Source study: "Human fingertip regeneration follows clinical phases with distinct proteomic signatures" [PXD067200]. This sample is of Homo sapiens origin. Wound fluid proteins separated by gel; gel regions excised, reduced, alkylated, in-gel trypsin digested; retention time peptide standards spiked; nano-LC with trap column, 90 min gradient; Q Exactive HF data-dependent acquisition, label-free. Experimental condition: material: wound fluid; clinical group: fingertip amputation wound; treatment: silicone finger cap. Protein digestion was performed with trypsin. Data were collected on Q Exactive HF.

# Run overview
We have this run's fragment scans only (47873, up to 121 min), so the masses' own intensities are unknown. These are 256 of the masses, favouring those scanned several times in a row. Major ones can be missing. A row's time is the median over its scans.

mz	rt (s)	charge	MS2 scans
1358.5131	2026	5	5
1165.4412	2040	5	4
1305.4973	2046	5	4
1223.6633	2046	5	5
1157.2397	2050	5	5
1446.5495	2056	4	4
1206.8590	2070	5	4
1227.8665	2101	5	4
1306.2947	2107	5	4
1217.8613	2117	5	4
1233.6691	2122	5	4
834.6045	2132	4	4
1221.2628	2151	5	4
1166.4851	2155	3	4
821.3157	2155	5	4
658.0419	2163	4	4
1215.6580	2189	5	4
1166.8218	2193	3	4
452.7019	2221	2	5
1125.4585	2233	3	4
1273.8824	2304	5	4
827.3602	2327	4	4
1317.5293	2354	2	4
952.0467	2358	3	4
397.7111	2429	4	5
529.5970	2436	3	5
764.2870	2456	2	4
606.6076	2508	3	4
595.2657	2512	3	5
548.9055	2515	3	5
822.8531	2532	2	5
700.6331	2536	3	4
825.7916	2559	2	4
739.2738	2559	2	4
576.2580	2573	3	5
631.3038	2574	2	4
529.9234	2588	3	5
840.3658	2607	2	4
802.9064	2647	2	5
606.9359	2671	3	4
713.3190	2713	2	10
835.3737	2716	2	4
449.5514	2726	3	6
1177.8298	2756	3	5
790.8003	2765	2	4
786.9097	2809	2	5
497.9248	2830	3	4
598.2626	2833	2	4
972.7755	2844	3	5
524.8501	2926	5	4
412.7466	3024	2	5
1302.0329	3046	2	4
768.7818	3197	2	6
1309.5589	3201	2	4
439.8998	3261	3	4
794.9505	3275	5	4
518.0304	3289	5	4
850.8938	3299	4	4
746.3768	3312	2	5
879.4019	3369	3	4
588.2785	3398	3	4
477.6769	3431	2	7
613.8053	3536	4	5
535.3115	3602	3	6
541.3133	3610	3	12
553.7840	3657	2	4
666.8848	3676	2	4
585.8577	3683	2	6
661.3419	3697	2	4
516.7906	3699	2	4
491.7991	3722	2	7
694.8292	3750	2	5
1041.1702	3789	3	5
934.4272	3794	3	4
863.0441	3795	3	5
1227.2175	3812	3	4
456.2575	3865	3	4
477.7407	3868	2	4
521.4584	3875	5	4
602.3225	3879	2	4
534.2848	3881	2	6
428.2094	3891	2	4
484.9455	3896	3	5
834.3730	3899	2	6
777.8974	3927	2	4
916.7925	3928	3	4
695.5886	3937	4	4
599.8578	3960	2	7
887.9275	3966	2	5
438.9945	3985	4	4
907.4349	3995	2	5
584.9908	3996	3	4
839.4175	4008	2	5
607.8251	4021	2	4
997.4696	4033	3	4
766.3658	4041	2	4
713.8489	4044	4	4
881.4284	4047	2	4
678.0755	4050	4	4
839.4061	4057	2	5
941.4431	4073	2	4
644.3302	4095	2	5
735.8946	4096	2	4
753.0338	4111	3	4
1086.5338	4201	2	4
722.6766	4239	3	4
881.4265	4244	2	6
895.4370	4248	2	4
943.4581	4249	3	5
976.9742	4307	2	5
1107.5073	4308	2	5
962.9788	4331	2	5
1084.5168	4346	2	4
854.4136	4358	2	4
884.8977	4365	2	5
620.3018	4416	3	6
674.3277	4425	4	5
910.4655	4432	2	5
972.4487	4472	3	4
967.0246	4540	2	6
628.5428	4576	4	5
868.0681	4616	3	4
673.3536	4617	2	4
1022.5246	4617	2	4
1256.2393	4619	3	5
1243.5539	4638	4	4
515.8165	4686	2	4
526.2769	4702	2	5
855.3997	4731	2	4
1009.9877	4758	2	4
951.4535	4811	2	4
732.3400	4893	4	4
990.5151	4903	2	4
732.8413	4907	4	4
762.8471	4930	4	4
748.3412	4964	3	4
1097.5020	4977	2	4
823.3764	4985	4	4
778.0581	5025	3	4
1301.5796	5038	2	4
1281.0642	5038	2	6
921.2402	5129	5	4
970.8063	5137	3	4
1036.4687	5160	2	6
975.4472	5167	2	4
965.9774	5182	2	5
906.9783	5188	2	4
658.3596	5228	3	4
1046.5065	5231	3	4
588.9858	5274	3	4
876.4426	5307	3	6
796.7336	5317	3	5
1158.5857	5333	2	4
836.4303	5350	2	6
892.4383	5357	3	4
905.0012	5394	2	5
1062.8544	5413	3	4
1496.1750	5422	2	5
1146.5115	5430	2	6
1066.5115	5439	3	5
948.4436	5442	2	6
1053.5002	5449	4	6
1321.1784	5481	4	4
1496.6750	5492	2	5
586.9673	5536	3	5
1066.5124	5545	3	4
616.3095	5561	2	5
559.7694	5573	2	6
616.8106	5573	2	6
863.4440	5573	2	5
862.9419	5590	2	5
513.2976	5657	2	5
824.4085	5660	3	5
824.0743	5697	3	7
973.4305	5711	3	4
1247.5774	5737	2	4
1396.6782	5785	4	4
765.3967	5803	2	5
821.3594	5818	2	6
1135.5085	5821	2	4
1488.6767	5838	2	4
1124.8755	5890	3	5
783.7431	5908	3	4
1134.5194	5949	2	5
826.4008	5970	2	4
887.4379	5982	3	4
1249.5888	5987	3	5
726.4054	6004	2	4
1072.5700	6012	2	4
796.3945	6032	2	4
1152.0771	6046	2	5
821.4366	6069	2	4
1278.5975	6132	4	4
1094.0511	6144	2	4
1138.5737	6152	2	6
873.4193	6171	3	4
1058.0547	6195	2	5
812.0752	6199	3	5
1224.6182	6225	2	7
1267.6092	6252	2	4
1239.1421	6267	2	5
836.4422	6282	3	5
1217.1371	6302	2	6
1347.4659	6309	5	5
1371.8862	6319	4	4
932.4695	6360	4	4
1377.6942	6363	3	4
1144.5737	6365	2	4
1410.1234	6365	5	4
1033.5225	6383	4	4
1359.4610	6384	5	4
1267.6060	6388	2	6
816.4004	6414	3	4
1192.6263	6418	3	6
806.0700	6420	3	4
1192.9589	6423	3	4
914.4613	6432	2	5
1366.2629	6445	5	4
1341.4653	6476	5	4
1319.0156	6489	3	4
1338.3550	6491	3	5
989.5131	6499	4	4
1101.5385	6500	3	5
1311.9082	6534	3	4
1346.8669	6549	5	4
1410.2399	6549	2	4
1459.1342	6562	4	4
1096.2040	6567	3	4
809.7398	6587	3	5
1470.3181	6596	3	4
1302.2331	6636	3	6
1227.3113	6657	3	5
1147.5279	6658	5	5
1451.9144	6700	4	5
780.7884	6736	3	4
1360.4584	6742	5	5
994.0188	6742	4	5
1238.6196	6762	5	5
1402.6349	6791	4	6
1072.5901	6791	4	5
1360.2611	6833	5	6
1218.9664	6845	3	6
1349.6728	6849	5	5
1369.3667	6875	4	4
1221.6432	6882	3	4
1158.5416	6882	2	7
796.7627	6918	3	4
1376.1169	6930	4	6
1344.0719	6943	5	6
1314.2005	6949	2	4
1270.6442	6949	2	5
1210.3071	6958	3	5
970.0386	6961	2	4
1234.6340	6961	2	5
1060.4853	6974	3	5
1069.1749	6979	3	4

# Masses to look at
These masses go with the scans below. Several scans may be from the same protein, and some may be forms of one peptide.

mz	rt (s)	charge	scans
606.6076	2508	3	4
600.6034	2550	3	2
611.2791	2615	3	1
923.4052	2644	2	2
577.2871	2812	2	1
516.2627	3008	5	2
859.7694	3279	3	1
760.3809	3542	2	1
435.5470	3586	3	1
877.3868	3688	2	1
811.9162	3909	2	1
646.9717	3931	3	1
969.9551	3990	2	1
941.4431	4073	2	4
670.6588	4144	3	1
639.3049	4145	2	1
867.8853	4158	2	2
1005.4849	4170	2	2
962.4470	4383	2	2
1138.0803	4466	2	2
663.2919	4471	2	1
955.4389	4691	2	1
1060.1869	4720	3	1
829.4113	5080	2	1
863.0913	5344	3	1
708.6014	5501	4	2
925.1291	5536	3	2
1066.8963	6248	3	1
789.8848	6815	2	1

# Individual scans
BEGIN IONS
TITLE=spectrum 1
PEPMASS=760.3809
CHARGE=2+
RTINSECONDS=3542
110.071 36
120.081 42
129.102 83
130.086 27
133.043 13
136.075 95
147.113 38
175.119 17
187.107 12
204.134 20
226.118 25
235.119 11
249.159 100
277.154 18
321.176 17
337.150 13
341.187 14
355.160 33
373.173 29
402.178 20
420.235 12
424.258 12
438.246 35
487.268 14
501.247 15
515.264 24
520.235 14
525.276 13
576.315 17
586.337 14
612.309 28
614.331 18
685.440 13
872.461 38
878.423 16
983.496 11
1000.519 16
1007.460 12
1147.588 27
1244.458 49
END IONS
Candidate sequences:
* (fo)-SKEFQLFSSPHGK, 0.80
* anything else, 0.20
Source protein: Serotransferrin (TF, P02787), if the peptide is right
Fragment matches: [(147.11, "y1"), (204.13, "y2"), (438.25, "y4"), (525.28, "y5"), (612.31, "y6"), (872.46, "y8"), (1000.52, "y9"), (1147.59, "y10"), (373.17, "b3"), (520.24, "b4"), (129.10, "y1-18"), (130.09, "y1-17"), (187.11, "y2-17"), (420.24, "y4-18"), (983.50, "y9-17"), (226.12, "b2-18"), (355.16, "b3-18"), (235.12, "int PH"), (110.07, "immonium H"), (120.08, "immonium F")]

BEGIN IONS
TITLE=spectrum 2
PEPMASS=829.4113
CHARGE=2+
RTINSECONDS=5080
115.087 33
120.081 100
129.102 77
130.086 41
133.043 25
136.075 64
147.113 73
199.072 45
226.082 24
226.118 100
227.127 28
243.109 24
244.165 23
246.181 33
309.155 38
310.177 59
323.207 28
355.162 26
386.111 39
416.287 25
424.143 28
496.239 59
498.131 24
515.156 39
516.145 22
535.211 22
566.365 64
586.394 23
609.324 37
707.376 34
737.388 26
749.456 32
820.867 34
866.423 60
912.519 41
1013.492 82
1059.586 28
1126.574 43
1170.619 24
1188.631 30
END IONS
Candidate sequences:
* EDPQT(fo)FYYAVAVVK, 0.90
Source protein: Serotransferrin (TF, P02787)
Fragment matches: [(147.11, "y1"), (246.18, "y2"), (416.29, "y4"), (586.39, "y6"), (749.46, "y7"), (912.52, "y8"), (1059.59, "y9"), (1188.63, "y10"), (707.38, "y12(2+)"), (129.10, "y1-18"), (130.09, "y1-17"), (1170.62, "y10-18"), (355.16, "int PQT(fo)"), (120.08, "immonium F"), (136.08, "immonium Y")]

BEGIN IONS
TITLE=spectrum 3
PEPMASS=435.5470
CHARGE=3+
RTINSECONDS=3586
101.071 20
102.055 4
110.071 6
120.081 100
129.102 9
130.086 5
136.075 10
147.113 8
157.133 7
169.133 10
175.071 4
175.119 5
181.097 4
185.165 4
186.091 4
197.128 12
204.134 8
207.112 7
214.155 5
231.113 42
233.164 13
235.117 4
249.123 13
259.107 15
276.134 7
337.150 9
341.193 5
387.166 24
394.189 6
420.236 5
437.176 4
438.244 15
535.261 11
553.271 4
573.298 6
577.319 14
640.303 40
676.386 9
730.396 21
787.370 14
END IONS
Candidate sequences:
* EFQLFSS(fo)PHGK, 0.90
Source protein: Serotransferrin (TF, P02787)
Fragment matches: [(147.11, "y1"), (204.13, "y2"), (341.19, "y3"), (438.24, "y4"), (553.27, "y5"), (640.30, "y6"), (787.37, "y7"), (394.19, "y7(2+)"), (129.10, "y1-18"), (130.09, "y1-17"), (420.24, "y4-18"), (535.26, "y5-18"), (259.11, "b2-18"), (387.17, "b3-18"), (102.06, "a1"), (249.12, "a2"), (235.12, "int PH"), (276.13, "int FQ"), (437.18, "int SS(fo)PH"), (101.07, "immonium Q"), (110.07, "immonium H"), (120.08, "immonium F")]

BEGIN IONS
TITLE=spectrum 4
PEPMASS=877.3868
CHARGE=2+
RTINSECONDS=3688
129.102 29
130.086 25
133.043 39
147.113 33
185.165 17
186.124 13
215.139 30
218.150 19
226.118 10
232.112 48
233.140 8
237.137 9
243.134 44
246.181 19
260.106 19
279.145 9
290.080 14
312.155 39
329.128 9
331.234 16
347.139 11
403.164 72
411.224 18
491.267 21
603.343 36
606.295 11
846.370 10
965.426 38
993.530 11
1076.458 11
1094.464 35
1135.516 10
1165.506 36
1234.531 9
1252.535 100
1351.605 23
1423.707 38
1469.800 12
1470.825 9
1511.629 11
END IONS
Candidate sequences:
* IEC(cam)VSAETT(fo)EDC(cam)IAK, 0.55
* IEC(cam)VSAET(fo)TEDC(cam)IAK, 0.35
Positional isomers that this scan does not fully resolve.
Source protein: Serotransferrin (TF, P02787)
Fragment matches, taking the likeliest candidate: [(147.11, "y1"), (218.15, "y2"), (331.23, "y3"), (491.27, "y4"), (606.30, "y5"), (965.43, "y8"), (1094.46, "y9"), (1165.51, "y10"), (1252.54, "y11"), (1351.61, "y12"), (1511.63, "y13"), (243.13, "b2"), (403.16, "b3"), (129.10, "y1-18"), (130.09, "y1-17"), (846.37, "y7-18"), (1076.46, "y9-18"), (1234.53, "y11-18"), (215.14, "a2"), (232.11, "int C(cam)V-28"), (260.11, "int C(cam)V"), (290.08, "int EC(cam)"), (329.13, "int C(cam)VS-18"), (347.14, "int C(cam)VS"), (133.04, "immonium C(cam)")]

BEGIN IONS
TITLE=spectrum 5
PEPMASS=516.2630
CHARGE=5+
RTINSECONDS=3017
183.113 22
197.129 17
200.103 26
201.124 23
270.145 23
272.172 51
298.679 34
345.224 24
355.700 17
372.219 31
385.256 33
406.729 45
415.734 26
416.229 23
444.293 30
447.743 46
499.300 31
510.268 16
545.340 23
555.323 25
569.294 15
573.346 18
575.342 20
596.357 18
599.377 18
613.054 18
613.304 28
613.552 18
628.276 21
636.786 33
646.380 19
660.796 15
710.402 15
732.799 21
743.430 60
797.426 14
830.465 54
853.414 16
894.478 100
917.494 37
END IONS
Candidate sequences:
* KPVDEYKDC(cam)HLAQVPSHT(fo)VVAR, 0.30
* KPVDEYKDC(cam)HLAQVPS(fo)HTVVAR, 0.05
* anything else, 0.65
Positional isomers that this scan does not fully resolve.
Source protein: Serotransferrin (TF, P02787), if the peptide is right
Fragment matches, taking the likeliest candidate: [(345.22, "y3"), (444.29, "y4"), (355.70, "y6(2+)"), (797.43, "y7"), (894.48, "y8"), (447.74, "y8(2+)"), (569.29, "b5"), (636.79, "b10(2+)"), (555.32, "y5-18"), (628.28, "b10-17(2+)")]

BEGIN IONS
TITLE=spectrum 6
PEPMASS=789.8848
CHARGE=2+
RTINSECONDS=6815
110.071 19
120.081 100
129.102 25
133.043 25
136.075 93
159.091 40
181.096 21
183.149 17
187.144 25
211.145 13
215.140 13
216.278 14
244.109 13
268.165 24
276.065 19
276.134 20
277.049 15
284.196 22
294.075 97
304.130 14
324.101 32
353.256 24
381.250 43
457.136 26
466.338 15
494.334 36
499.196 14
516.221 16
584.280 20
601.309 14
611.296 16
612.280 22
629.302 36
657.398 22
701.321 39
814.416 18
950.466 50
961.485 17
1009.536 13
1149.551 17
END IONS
Candidate sequences:
* SAGWNIPIGLLYC(cam)D, 0.90
Source protein: Serotransferrin (TF, P02787)
Fragment matches: [(294.08, "y2"), (457.14, "y3"), (950.47, "y8"), (516.22, "b5"), (629.30, "b6"), (1009.54, "b10"), (276.07, "y2-18"), (499.20, "b5-17"), (611.30, "b6-18"), (612.28, "b6-17"), (601.31, "a6"), (268.17, "int PIG"), (284.20, "int IGL"), (381.25, "int IPIG"), (494.33, "int PIGLL"), (657.40, "int PIGLLY"), (133.04, "immonium C(cam)"), (136.08, "immonium Y"), (159.09, "immonium W")]

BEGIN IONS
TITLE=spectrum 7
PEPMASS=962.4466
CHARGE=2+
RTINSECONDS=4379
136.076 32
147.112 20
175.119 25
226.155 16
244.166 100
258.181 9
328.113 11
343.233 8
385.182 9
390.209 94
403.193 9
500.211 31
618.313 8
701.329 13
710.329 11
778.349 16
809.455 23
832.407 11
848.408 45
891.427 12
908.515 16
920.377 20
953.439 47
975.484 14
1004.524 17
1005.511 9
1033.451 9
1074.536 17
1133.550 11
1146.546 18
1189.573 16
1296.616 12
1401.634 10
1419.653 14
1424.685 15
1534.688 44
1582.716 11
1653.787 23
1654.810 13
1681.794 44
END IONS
Candidate sequences:
* (ac)-ADRDQYELLC(cam)LDNTR, 0.80
* anything else, 0.20
Source protein: Serotransferrin (TF, P02787), if the peptide is right
Fragment matches: [(175.12, "y1"), (390.21, "y3"), (618.31, "y5"), (778.35, "y6"), (891.43, "y7"), (1004.52, "y8"), (1133.55, "y9"), (1296.62, "y10"), (1424.69, "y11"), (848.41, "y13(2+)"), (385.18, "b3"), (500.21, "b4"), (920.38, "b7"), (1033.45, "b8"), (1146.55, "b9"), (1419.65, "b11"), (710.33, "b11(2+)"), (1534.69, "b12"), (1401.63, "b11-18"), (701.33, "b11-18(2+)"), (953.44, "p-18(2+)"), (136.08, "immonium Y")]

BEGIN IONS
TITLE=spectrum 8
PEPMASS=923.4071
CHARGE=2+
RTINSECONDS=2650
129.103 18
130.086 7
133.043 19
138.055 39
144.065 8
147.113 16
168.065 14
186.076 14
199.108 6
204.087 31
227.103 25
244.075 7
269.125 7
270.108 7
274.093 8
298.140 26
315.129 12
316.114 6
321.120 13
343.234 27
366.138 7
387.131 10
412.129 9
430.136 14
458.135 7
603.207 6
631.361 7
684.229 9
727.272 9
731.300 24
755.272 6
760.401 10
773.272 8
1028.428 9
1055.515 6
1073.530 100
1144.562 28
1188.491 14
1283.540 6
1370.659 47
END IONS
Candidate sequences:
* EGT(fo)C(cam)PEAPTDEC(cam)KPVK, 0.60
* (fo)-EGTC(cam)PEAPTDEC(cam)KPVK, 0.30
* anything else, 0.10
Positional isomers that this scan does not fully resolve.
Source protein: Serotransferrin (TF, P02787)
Fragment matches, taking the likeliest candidate: [(147.11, "y1"), (343.23, "y3"), (631.36, "y5"), (760.40, "y6"), (1073.53, "y9"), (1144.56, "y10"), (1370.66, "y12"), (316.11, "b3"), (773.27, "b7"), (129.10, "y1-18"), (130.09, "y1-17"), (1055.52, "y9-18"), (458.14, "b4-18"), (684.23, "b6-18"), (755.27, "b7-18"), (199.11, "int PT"), (227.10, "int PE"), (298.14, "int PEA"), (387.13, "int T(fo)C(cam)P"), (603.21, "int PTDEC(cam)"), (731.30, "int PTDEC(cam)K"), (133.04, "immonium C(cam)")]

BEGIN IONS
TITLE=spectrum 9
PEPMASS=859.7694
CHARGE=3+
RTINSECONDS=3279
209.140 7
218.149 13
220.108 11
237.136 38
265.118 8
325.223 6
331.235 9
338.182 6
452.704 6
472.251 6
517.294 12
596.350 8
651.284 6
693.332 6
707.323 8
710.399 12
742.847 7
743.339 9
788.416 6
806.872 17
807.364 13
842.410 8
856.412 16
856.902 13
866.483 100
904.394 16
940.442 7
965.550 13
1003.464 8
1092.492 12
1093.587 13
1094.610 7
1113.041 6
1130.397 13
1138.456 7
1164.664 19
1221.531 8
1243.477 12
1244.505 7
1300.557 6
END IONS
Candidate sequences:
* K(fo)PVDEYKDC(cam)HLAQVPSHTVVAR, 0.30
* anything else, 0.70
Source protein: Serotransferrin (TF, P02787), if the peptide is right
Fragment matches: [(866.48, "y8"), (965.55, "y9"), (1164.66, "y11"), (1113.04, "y19(2+)"), (1003.46, "b8"), (1300.56, "b10"), (707.32, "b11(2+)"), (742.85, "b12(2+)"), (806.87, "b13(2+)"), (856.41, "b14(2+)"), (325.22, "a3"), (338.18, "int HTV")]

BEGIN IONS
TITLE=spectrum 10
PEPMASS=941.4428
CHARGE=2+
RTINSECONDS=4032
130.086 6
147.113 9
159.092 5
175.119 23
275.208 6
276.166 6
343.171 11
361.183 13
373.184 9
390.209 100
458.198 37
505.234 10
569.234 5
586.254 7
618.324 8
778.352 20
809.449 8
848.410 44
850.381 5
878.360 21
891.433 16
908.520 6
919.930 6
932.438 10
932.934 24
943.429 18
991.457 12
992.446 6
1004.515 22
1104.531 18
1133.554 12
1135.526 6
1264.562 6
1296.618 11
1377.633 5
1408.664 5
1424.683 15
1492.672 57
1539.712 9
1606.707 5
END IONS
Candidate sequences:
* ADRDQYELLC(cam)LDNTR, 0.99
Source protein: Serotransferrin (TF, P02787)
Fragment matches: [(175.12, "y1"), (276.17, "y2"), (390.21, "y3"), (505.23, "y4"), (618.32, "y5"), (778.35, "y6"), (891.43, "y7"), (1004.52, "y8"), (1133.55, "y9"), (1296.62, "y10"), (1424.68, "y11"), (1539.71, "y12"), (848.41, "y13(2+)"), (343.17, "b3"), (458.20, "b4"), (586.25, "b5"), (878.36, "b7"), (991.46, "b8"), (1104.53, "b9"), (1264.56, "b10"), (1377.63, "b11"), (1492.67, "b12"), (1606.71, "b13"), (373.18, "y3-17"), (569.23, "b5-17"), (932.44, "p-18(2+)"), (932.93, "p-17(2+)")]

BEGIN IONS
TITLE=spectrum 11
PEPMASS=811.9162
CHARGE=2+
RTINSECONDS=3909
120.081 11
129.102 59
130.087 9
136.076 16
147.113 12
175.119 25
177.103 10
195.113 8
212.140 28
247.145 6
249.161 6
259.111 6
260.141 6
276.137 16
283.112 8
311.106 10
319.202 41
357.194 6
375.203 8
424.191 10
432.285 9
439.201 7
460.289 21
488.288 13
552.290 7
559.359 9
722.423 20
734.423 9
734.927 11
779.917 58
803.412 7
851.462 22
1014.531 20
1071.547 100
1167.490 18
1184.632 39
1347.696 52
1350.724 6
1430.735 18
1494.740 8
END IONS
Candidate sequences:
* KM(ox)YLGYEYVTAIR, 0.99
Source protein: Serotransferrin (TF, P02787)
Fragment matches: [(175.12, "y1"), (460.29, "y4"), (559.36, "y5"), (722.42, "y6"), (851.46, "y7"), (1014.53, "y8"), (1071.55, "y9"), (1184.63, "y10"), (1347.70, "y11"), (1494.74, "y12"), (276.14, "b2"), (439.20, "b3"), (552.29, "b4"), (1430.74, "y12-64"), (212.14, "b2-64"), (259.11, "b2-17"), (375.20, "b3-64"), (488.29, "b4-64"), (779.92, "p-64(2+)"), (803.41, "p-17(2+)"), (283.11, "int M(ox)Y-28"), (311.11, "int M(ox)Y"), (424.19, "int M(ox)YL"), (136.08, "immonium Y")]

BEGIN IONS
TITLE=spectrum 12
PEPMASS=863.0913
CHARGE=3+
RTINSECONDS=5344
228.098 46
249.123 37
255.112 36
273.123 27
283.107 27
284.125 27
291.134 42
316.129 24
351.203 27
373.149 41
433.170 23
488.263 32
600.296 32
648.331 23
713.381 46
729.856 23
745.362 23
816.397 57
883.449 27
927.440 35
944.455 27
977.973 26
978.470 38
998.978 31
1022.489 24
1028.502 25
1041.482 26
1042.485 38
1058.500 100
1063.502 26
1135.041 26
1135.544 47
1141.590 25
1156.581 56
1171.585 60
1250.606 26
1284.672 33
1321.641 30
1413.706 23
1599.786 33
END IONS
Candidate sequences:
* (cam)-SMGGKEDLIWELLNQAQEHFGK, 0.65
* anything else, 0.35
Source protein: Serotransferrin (TF, P02787), if the peptide is right
Fragment matches: [(351.20, "y3"), (488.26, "y4"), (745.36, "y6"), (816.40, "y7"), (944.46, "y8"), (1058.50, "y9"), (1171.59, "y10"), (1284.67, "y11"), (1413.71, "y12"), (1599.79, "y13"), (1156.58, "y20(2+)"), (927.44, "y8-17"), (1041.48, "y9-17"), (373.15, "b7-17(2+)"), (316.13, "int WE")]

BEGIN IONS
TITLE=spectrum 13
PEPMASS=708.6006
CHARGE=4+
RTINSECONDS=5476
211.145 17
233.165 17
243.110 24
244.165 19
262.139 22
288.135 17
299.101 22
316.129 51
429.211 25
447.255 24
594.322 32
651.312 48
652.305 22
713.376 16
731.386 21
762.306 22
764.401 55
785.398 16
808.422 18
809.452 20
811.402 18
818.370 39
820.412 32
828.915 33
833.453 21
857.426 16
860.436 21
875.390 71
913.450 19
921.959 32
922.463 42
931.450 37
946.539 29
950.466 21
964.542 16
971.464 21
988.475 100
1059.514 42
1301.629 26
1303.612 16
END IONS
Candidate sequences:
* SM(ox)GGK(ac)EDLIWELLNQAQEHFGKDK, 0.20
* (ac)-SM(ox)GGKEDLIWELLNQAQEHFGKDK, 0.15
* anything else, 0.65
Positional isomers that this scan does not fully resolve.
Source protein: Serotransferrin (TF, P02787), if the peptide is right
Fragment matches, taking the likeliest candidate: [(262.14, "y2"), (447.26, "y4"), (594.32, "y5"), (731.39, "y6"), (860.44, "y7"), (988.48, "y8"), (1059.51, "y9"), (1301.63, "y11"), (651.31, "y11(2+)"), (764.40, "y13(2+)"), (828.92, "y14(2+)"), (921.96, "y15(2+)"), (922.46, "b16(2+)"), (857.43, "b22(3+)"), (713.38, "y6-18"), (820.41, "y14-17(2+)"), (316.13, "b6-17(2+)"), (971.46, "b9-18"), (913.45, "b16-18(2+)"), (243.11, "int NQ"), (429.21, "int IWE")]

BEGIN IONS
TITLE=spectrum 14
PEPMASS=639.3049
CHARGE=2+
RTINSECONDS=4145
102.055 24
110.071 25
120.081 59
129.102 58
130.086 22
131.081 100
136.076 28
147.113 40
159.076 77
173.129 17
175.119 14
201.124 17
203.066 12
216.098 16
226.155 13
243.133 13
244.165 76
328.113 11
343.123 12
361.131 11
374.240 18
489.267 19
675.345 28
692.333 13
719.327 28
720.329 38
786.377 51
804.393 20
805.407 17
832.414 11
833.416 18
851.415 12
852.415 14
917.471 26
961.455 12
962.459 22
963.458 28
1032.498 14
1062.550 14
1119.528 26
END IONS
Candidate sequences:
* SASDLT(fo)WDNLK, 0.90
Source protein: Serotransferrin (TF, P02787)
Fragment matches: [(147.11, "y1"), (374.24, "y3"), (489.27, "y4"), (675.35, "y5"), (804.39, "y6"), (917.47, "y7"), (1032.50, "y8"), (1119.53, "y9"), (159.08, "b2"), (361.13, "b4"), (129.10, "y1-18"), (130.09, "y1-17"), (786.38, "y6-18"), (343.12, "b4-18"), (131.08, "a2"), (203.07, "int SD"), (243.13, "int LT(fo)")]

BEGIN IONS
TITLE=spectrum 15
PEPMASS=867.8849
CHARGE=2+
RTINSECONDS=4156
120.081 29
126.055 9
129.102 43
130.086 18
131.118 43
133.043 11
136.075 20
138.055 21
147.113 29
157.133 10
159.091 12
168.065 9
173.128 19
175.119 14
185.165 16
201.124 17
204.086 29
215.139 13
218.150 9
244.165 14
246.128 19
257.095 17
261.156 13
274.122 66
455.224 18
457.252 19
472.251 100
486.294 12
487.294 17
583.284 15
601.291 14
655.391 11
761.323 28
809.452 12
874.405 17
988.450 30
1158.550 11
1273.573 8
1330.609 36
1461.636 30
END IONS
Candidate sequences:
* LC(cam)MGS(fo)GLNLC(cam)EPNNK, 0.90
Source protein: Serotransferrin (TF, P02787)
Fragment matches: [(147.11, "y1"), (261.16, "y2"), (472.25, "y4"), (601.29, "y5"), (761.32, "y6"), (874.41, "y7"), (988.45, "y8"), (1158.55, "y10"), (1273.57, "y11"), (1330.61, "y12"), (1461.64, "y13"), (274.12, "b2"), (129.10, "y1-18"), (130.09, "y1-17"), (455.22, "y4-17"), (583.28, "y5-18"), (246.13, "a2"), (133.04, "immonium C(cam)")]

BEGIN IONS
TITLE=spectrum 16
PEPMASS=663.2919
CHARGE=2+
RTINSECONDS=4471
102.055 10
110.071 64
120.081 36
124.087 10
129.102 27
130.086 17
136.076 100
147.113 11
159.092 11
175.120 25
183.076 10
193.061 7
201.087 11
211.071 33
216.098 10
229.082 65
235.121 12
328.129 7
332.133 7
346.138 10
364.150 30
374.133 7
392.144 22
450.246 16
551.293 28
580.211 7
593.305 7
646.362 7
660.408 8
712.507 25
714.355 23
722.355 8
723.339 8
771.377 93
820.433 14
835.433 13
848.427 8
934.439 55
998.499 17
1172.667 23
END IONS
Candidate sequences:
* (ac)-EGYYGYTGAFR, 0.80
* anything else, 0.20
Source protein: Serotransferrin (TF, P02787), if the peptide is right
Fragment matches: [(175.12, "y1"), (450.25, "y4"), (551.29, "y5"), (714.36, "y6"), (771.38, "y7"), (934.44, "y8"), (229.08, "b2"), (392.14, "b3"), (211.07, "b2-18"), (374.13, "b3-18"), (201.09, "a2"), (364.15, "a3"), (102.06, "immonium E"), (120.08, "immonium F"), (136.08, "immonium Y")]

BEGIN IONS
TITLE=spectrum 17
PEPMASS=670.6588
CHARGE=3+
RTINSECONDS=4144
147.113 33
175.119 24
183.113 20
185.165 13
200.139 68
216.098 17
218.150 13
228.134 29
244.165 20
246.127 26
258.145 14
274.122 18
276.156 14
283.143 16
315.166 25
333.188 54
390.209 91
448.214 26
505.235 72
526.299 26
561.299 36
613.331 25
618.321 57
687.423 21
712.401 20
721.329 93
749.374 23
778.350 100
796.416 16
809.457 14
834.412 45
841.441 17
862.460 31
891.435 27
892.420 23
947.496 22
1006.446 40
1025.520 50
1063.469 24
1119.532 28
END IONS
Candidate sequences:
* NLNEK(cam)DYELLC(cam)LDGTR, 0.20
* NLNEKD(cam)YELLC(cam)LDGTR, 0.15
* NLNE(cam)KDYELLC(cam)LDGTR, 0.10
* NLNEKDYE(cam)LLC(cam)LDGTR, 0.10
* anything else, 0.45
Positional isomers that this scan does not fully resolve.
Source protein: Serotransferrin (TF, P02787), if the peptide is right
Fragment matches, taking the likeliest candidate: [(175.12, "y1"), (333.19, "y3"), (448.21, "y4"), (561.30, "y5"), (721.33, "y6"), (834.41, "y7"), (947.50, "y8"), (228.13, "b2"), (1063.47, "b8"), (216.10, "y4-17(2+)"), (200.14, "a2")]

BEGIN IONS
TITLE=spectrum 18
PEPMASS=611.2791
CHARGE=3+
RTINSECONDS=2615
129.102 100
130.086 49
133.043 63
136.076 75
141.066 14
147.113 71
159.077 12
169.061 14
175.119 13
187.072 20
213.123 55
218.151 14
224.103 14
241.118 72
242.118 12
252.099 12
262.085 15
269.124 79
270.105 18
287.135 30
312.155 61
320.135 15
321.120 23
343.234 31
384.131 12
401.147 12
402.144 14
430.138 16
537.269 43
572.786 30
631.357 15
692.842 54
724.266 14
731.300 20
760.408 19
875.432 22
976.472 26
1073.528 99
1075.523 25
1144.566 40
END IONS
Candidate sequences:
* EGTC(cam)PE(me)APTDEC(cam)KPVK, 0.90
Source protein: Serotransferrin (TF, P02787)
Fragment matches: [(147.11, "y1"), (343.23, "y3"), (631.36, "y5"), (760.41, "y6"), (875.43, "y7"), (976.47, "y8"), (1073.53, "y9"), (537.27, "y9(2+)"), (1144.57, "y10"), (572.79, "y10(2+)"), (692.84, "y12(2+)"), (187.07, "b2"), (129.10, "y1-18"), (130.09, "y1-17"), (169.06, "b2-18"), (270.11, "b3-18"), (430.14, "b4-18"), (159.08, "a2"), (213.12, "int PE(me)-28"), (241.12, "int PE(me)"), (262.09, "int TC(cam)"), (312.16, "int PE(me)A"), (401.15, "int C(cam)PE(me)"), (731.30, "int PTDEC(cam)K"), (133.04, "immonium C(cam)")]

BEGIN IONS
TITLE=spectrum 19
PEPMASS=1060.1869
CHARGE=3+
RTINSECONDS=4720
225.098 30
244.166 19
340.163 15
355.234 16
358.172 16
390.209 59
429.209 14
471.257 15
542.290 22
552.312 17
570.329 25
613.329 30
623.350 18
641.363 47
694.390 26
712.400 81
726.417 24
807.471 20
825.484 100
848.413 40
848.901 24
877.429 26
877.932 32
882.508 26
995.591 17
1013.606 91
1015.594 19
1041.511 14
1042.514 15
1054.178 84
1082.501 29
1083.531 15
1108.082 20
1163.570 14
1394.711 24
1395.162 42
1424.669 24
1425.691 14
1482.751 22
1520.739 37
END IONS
Candidate sequences: unknown

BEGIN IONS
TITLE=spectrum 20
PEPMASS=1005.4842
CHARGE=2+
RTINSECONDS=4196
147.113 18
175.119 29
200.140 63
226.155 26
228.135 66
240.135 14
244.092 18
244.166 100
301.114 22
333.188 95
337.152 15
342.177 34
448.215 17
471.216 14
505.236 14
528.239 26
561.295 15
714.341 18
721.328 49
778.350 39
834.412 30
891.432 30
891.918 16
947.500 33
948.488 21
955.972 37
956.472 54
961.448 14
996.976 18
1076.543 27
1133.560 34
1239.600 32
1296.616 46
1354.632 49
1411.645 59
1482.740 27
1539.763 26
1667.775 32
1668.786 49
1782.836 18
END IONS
Candidate sequences:
* NLNEKDYE(cam)LLC(cam)LDGTR, 0.70
* anything else, 0.30
Source protein: Serotransferrin (TF, P02787), if the peptide is right
Fragment matches: [(175.12, "y1"), (333.19, "y3"), (448.22, "y4"), (561.30, "y5"), (721.33, "y6"), (834.41, "y7"), (947.50, "y8"), (1133.56, "y9"), (1296.62, "y10"), (1411.65, "y11"), (1539.76, "y12"), (1668.79, "y13"), (1782.84, "y14"), (891.92, "y14(2+)"), (228.14, "b2"), (342.18, "b3"), (471.22, "b4"), (714.34, "b6"), (200.14, "a2"), (996.98, "p-17(2+)"), (244.09, "int NE")]

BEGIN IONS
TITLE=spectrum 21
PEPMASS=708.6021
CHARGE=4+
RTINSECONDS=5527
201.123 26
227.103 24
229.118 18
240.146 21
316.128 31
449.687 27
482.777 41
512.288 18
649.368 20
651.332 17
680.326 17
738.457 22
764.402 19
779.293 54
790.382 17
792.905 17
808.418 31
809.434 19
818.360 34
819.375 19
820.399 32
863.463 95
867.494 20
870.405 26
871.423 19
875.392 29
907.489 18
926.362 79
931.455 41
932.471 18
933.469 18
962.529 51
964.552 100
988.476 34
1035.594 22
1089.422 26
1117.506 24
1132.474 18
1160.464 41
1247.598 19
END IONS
Candidate sequences: no confident match

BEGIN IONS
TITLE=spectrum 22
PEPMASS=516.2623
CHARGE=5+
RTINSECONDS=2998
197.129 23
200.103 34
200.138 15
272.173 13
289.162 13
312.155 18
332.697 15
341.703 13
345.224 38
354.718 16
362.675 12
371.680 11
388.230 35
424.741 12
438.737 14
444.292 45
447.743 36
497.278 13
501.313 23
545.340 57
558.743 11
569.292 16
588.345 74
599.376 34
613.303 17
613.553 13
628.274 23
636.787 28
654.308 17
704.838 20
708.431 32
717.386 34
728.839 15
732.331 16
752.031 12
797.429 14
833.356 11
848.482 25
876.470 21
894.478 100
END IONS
Candidate sequences:
* KPVDEYKDC(cam)HLAQVPS(fo)HTVVAR, 0.40
* anything else, 0.60
Source protein: Serotransferrin (TF, P02787), if the peptide is right
Fragment matches: [(345.22, "y3"), (444.29, "y4"), (545.34, "y5"), (341.70, "y6(2+)"), (797.43, "y7"), (894.48, "y8"), (447.74, "y8(2+)"), (497.28, "y9(2+)"), (569.29, "b5"), (636.79, "b10(2+)"), (332.70, "y6-18(2+)"), (876.47, "y8-18"), (438.74, "y8-18(2+)"), (628.27, "b10-17(2+)"), (197.13, "int PV"), (200.10, "int AQ"), (312.16, "int PVD")]

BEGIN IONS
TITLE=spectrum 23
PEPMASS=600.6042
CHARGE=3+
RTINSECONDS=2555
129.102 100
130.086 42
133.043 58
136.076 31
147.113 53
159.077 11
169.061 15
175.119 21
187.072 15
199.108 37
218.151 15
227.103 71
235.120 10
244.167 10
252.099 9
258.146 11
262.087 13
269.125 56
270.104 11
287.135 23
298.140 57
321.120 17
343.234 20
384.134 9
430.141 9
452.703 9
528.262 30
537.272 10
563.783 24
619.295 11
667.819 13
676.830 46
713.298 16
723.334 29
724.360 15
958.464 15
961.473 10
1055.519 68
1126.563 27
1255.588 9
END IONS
Candidate sequences: no peptide assigned

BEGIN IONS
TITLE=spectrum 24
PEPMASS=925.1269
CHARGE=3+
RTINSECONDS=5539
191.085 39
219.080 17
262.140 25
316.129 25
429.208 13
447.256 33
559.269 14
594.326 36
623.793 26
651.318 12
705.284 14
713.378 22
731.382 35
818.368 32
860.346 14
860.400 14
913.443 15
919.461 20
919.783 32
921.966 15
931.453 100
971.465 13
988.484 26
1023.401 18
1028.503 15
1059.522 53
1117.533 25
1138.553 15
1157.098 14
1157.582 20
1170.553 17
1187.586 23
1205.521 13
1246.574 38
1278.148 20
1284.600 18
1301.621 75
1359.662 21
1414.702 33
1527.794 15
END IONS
Candidate sequences:
* SMGGKEDLIWELLNQAQEHFGKDK, 0.99
Source protein: Serotransferrin (TF, P02787)
Fragment matches: [(262.14, "y2"), (447.26, "y4"), (594.33, "y5"), (731.38, "y6"), (988.48, "y8"), (1059.52, "y9"), (1187.59, "y10"), (1301.62, "y11"), (651.32, "y11(2+)"), (1414.70, "y12"), (1527.79, "y13"), (921.97, "y15(2+)"), (1278.15, "y22(2+)"), (219.08, "b2"), (705.28, "b7"), (818.37, "b8"), (931.45, "b9"), (1117.53, "b10"), (559.27, "b10(2+)"), (1246.57, "b11"), (623.79, "b11(2+)"), (1359.66, "b12"), (713.38, "y6-18"), (971.47, "y8-17"), (1170.55, "y10-17"), (1284.60, "y11-17"), (913.44, "b9-18"), (191.09, "a2"), (919.46, "p-17(3+)"), (316.13, "int WE")]

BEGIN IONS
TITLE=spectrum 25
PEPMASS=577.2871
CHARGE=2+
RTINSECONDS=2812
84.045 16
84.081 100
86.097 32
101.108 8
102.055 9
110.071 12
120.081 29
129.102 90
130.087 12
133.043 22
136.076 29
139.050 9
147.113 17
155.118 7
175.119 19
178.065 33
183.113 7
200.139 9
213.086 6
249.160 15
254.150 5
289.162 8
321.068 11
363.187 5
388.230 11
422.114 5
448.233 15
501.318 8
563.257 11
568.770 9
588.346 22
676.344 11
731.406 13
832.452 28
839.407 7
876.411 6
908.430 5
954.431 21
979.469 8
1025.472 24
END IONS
Candidate sequences:
* KAS(fo)YLDC(cam)IR, 0.90
Source protein: Serotransferrin (TF, P02787)
Fragment matches: [(175.12, "y1"), (448.23, "y3"), (563.26, "y4"), (676.34, "y5"), (839.41, "y6"), (954.43, "y7"), (1025.47, "y8"), (200.14, "b2"), (183.11, "b2-17"), (101.11, "a1"), (568.77, "p-17(2+)"), (84.08, "immonium K-17"), (86.10, "immonium L/I"), (133.04, "immonium C(cam)"), (136.08, "immonium Y")]

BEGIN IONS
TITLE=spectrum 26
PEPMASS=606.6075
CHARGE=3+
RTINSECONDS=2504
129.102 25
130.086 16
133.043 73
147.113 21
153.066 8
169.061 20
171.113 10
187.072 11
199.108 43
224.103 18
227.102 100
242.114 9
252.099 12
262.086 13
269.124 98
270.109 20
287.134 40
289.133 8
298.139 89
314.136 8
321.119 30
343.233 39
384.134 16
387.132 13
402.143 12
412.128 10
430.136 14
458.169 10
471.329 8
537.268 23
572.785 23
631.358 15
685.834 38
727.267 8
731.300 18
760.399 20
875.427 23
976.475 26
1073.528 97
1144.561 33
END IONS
Compared with scan 18, this peptide measures about 14.01 Da lighter. The peaks in common include scan 18's y5, y6, y7, y8, y9, y9(2+), y10 and y10(2+). Moved by the same mass, divided by the ion's charge: that scan's y12(2+) to 685.83.
Candidate sequences:
* EGTC(cam)PEAPTDEC(cam)KPVK, 0.99
Source protein: Serotransferrin (TF, P02787)
Fragment matches: [(147.11, "y1"), (343.23, "y3"), (471.33, "y4"), (631.36, "y5"), (760.40, "y6"), (875.43, "y7"), (976.48, "y8"), (1073.53, "y9"), (537.27, "y9(2+)"), (1144.56, "y10"), (572.79, "y10(2+)"), (685.83, "y12(2+)"), (187.07, "b2"), (129.10, "y1-18"), (130.09, "y1-17"), (169.06, "b2-18"), (270.11, "b3-18"), (430.14, "b4-18"), (727.27, "b7-18"), (171.11, "int PT-28"), (199.11, "int PT"), (227.10, "int PE"), (262.09, "int TC(cam)"), (289.13, "int C(cam)K"), (298.14, "int PEA"), (314.14, "int PTD"), (387.13, "int C(cam)PE"), (458.17, "int C(cam)PEA"), (731.30, "int PTDEC(cam)K"), (133.04, "immonium C(cam)")]

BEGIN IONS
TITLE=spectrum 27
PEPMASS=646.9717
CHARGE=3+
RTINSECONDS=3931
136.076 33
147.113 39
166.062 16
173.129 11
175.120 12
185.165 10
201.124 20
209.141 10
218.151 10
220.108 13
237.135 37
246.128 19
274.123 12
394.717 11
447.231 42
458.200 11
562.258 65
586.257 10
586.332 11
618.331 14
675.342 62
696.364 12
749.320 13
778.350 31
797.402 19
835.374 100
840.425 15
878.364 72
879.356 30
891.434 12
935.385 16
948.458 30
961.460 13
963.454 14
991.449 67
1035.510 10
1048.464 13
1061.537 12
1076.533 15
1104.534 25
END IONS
Candidate sequences: no reliable match

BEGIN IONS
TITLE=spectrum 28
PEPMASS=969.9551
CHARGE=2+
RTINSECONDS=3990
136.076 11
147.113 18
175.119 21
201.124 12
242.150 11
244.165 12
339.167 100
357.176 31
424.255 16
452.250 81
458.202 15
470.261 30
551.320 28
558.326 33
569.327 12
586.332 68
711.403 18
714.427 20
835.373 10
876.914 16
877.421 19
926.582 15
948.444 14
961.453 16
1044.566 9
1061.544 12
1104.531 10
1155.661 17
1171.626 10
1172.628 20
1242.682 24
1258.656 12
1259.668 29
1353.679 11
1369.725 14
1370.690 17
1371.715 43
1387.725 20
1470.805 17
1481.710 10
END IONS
Candidate sequences:
* ADRDQYELLC(cam)LD(cam)NTR, 0.35
* anything else, 0.65
Source protein: Serotransferrin (TF, P02787), if the peptide is right
Fragment matches: [(175.12, "y1"), (835.37, "y6"), (1061.54, "y8"), (1481.71, "y11"), (876.91, "y13(2+)"), (458.20, "b4"), (1104.53, "b9"), (136.08, "immonium Y"), (877.42, "y13(2+)+i")]

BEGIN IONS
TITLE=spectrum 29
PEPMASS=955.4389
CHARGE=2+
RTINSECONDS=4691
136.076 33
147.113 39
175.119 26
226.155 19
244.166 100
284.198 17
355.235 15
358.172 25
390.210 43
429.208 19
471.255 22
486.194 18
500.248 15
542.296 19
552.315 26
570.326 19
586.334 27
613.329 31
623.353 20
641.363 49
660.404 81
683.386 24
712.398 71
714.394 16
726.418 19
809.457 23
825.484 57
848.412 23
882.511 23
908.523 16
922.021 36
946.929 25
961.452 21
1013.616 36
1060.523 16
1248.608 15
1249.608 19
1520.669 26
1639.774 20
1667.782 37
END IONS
Candidate sequences:
* (fo)-ADRDQYELLC(cam)LDNTR, 0.25
* anything else, 0.75
Source protein: Serotransferrin (TF, P02787), if the peptide is right
Fragment matches: [(175.12, "y1"), (390.21, "y3"), (848.41, "y13(2+)"), (486.19, "b4"), (1520.67, "b12"), (946.93, "p-17(2+)"), (136.08, "immonium Y")]

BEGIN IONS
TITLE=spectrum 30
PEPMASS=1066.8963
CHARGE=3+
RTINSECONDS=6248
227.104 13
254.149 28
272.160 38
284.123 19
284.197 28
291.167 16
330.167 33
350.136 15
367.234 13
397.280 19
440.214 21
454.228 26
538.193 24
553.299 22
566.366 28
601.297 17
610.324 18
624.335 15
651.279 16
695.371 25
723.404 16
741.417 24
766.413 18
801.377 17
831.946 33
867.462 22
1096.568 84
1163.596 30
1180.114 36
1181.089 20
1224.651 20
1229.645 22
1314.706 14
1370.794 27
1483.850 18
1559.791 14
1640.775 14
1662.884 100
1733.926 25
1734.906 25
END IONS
Candidate sequences:
* AVTLDAGLVYDAYLAPNNLKPVVAEFYGSK, 0.90
Source protein: Serotransferrin (TF, P02787)
Fragment matches: [(291.17, "y3"), (454.23, "y4"), (601.30, "y5"), (801.38, "y7"), (1096.57, "y10"), (1224.65, "y11"), (1662.88, "y15"), (831.95, "y15(2+)"), (1733.93, "y16"), (867.46, "y16(2+)"), (1180.11, "y21(2+)"), (1229.65, "y22(2+)"), (1314.71, "y24(2+)"), (272.16, "b3"), (741.42, "b8"), (254.15, "b3-18"), (367.23, "b4-18"), (553.30, "b6-18"), (610.32, "b7-18"), (723.40, "b8-18"), (330.17, "int TLD"), (350.14, "int YDA")]

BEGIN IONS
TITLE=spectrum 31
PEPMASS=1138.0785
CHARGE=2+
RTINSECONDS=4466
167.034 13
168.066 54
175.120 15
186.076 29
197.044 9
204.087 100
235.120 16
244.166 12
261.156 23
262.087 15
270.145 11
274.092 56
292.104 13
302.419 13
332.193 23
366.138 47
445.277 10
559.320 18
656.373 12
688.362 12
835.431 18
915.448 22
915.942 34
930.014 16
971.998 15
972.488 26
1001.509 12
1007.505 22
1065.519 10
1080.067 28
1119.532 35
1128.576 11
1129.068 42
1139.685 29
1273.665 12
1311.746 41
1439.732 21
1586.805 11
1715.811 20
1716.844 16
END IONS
Candidate sequences:
* (ac)-DGAGDVAFVKHSTIFENLANK, 0.15
* DGAGDVAFVK(ac)HSTIFENLANK, 0.10
* anything else, 0.75
Positional isomers that this scan does not fully resolve.
Source protein: Serotransferrin (TF, P02787), if the peptide is right
Fragment matches, taking the likeliest candidate: [(261.16, "y2"), (332.19, "y3"), (445.28, "y4"), (559.32, "y5"), (688.36, "y6"), (835.43, "y7"), (1273.67, "y11"), (1716.84, "b16"), (915.94, "b17(2+)"), (972.49, "b18(2+)"), (1129.07, "p-18(2+)")]

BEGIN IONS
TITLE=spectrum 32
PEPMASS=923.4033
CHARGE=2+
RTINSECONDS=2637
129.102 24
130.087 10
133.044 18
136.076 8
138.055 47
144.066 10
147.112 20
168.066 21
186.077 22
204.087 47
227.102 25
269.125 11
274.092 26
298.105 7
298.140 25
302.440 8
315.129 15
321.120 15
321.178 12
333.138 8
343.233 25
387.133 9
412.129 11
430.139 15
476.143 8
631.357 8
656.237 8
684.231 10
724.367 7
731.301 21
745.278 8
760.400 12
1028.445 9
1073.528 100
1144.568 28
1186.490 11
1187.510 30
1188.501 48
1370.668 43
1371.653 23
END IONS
Candidate sequences:
* EGT(fo)C(cam)PEAPTDEC(cam)KPVK, 0.25
* (fo)-EGTC(cam)PEAPTDEC(cam)KPVK, 0.10
* anything else, 0.65
Positional isomers that this scan does not fully resolve.
Source protein: Serotransferrin (TF, P02787), if the peptide is right
Fragment matches, taking the likeliest candidate: [(147.11, "y1"), (343.23, "y3"), (631.36, "y5"), (760.40, "y6"), (1073.53, "y9"), (1144.57, "y10"), (1370.67, "y12"), (476.14, "b4"), (129.10, "y1-18"), (130.09, "y1-17"), (298.11, "b3-18"), (684.23, "b6-18"), (298.14, "int PEA"), (387.13, "int T(fo)C(cam)P"), (731.30, "int PTDEC(cam)K"), (133.04, "immonium C(cam)")]

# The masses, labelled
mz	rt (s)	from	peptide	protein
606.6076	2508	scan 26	EGTC(cam)PEAPTDEC(cam)KPVK	TF
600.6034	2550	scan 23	unknown	-
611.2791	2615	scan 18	EGTC(cam)PE(me)APTDEC(cam)KPVK	TF
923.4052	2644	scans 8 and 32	EGT(fo)C(cam)PEAPTDEC(cam)KPVK (site uncertain)	TF
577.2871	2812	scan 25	KAS(fo)YLDC(cam)IR	TF
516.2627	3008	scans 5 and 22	KPVDEYKDC(cam)HLAQVPS(fo)HTVVAR (only a guess)	TF, if the peptide is right
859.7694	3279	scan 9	K(fo)PVDEYKDC(cam)HLAQVPSHTVVAR (only a guess)	TF, if the peptide is right
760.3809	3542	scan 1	(fo)-SKEFQLFSSPHGK (uncertain)	TF, if the peptide is right
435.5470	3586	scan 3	EFQLFSS(fo)PHGK	TF
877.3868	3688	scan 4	IEC(cam)VSAETT(fo)EDC(cam)IAK (site uncertain)	TF
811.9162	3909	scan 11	KM(ox)YLGYEYVTAIR	TF
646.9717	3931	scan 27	unknown	-
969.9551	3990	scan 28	ADRDQYELLC(cam)LD(cam)NTR (only a guess)	TF, if the peptide is right
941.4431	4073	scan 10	ADRDQYELLC(cam)LDNTR	TF
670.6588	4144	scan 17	NLNEK(cam)DYELLC(cam)LDGTR (only a guess)	TF, if the peptide is right
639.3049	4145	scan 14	SASDLT(fo)WDNLK	TF
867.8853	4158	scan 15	LC(cam)MGS(fo)GLNLC(cam)EPNNK	TF
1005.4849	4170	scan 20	NLNEKDYE(cam)LLC(cam)LDGTR (uncertain)	TF, if the peptide is right
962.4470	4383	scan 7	(ac)-ADRDQYELLC(cam)LDNTR (uncertain)	TF, if the peptide is right
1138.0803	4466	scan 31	(ac)-DGAGDVAFVKHSTIFENLANK (only a guess)	TF, if the peptide is right
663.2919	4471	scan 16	(ac)-EGYYGYTGAFR (uncertain)	TF, if the peptide is right
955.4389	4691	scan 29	(fo)-ADRDQYELLC(cam)LDNTR (only a guess)	TF, if the peptide is right
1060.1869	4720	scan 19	unknown	-
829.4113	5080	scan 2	EDPQT(fo)FYYAVAVVK	TF
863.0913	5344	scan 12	(cam)-SMGGKEDLIWELLNQAQEHFGK (uncertain)	TF, if the peptide is right
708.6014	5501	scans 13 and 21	SM(ox)GGK(ac)EDLIWELLNQAQEHFGKDK (only a guess)	TF, if the peptide is right
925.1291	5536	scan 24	SMGGKEDLIWELLNQAQEHFGKDK	TF
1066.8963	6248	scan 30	AVTLDAGLVYDAYLAPNNLKPVVAEFYGSK	TF
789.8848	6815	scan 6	SAGWNIPIGLLYC(cam)D	TF

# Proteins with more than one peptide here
- Scans 2, 3, 4, 6, 8, 10, 11, 14, 15, 18, 24, 25, 26 and 30: 12 peptides of Serotransferrin (TF, P02787). These scans cover residues 61-69, 78-121, 144-157, 237-251, 274-297, 300-310, 331-343, 347-362, 385-399, 454-464 and 516-530 of its 698 residues. Scans 1, 5, 7, 9, 12, 13, 16, 17, 20, 22, 28, 29, 31 and 32 may belong here too.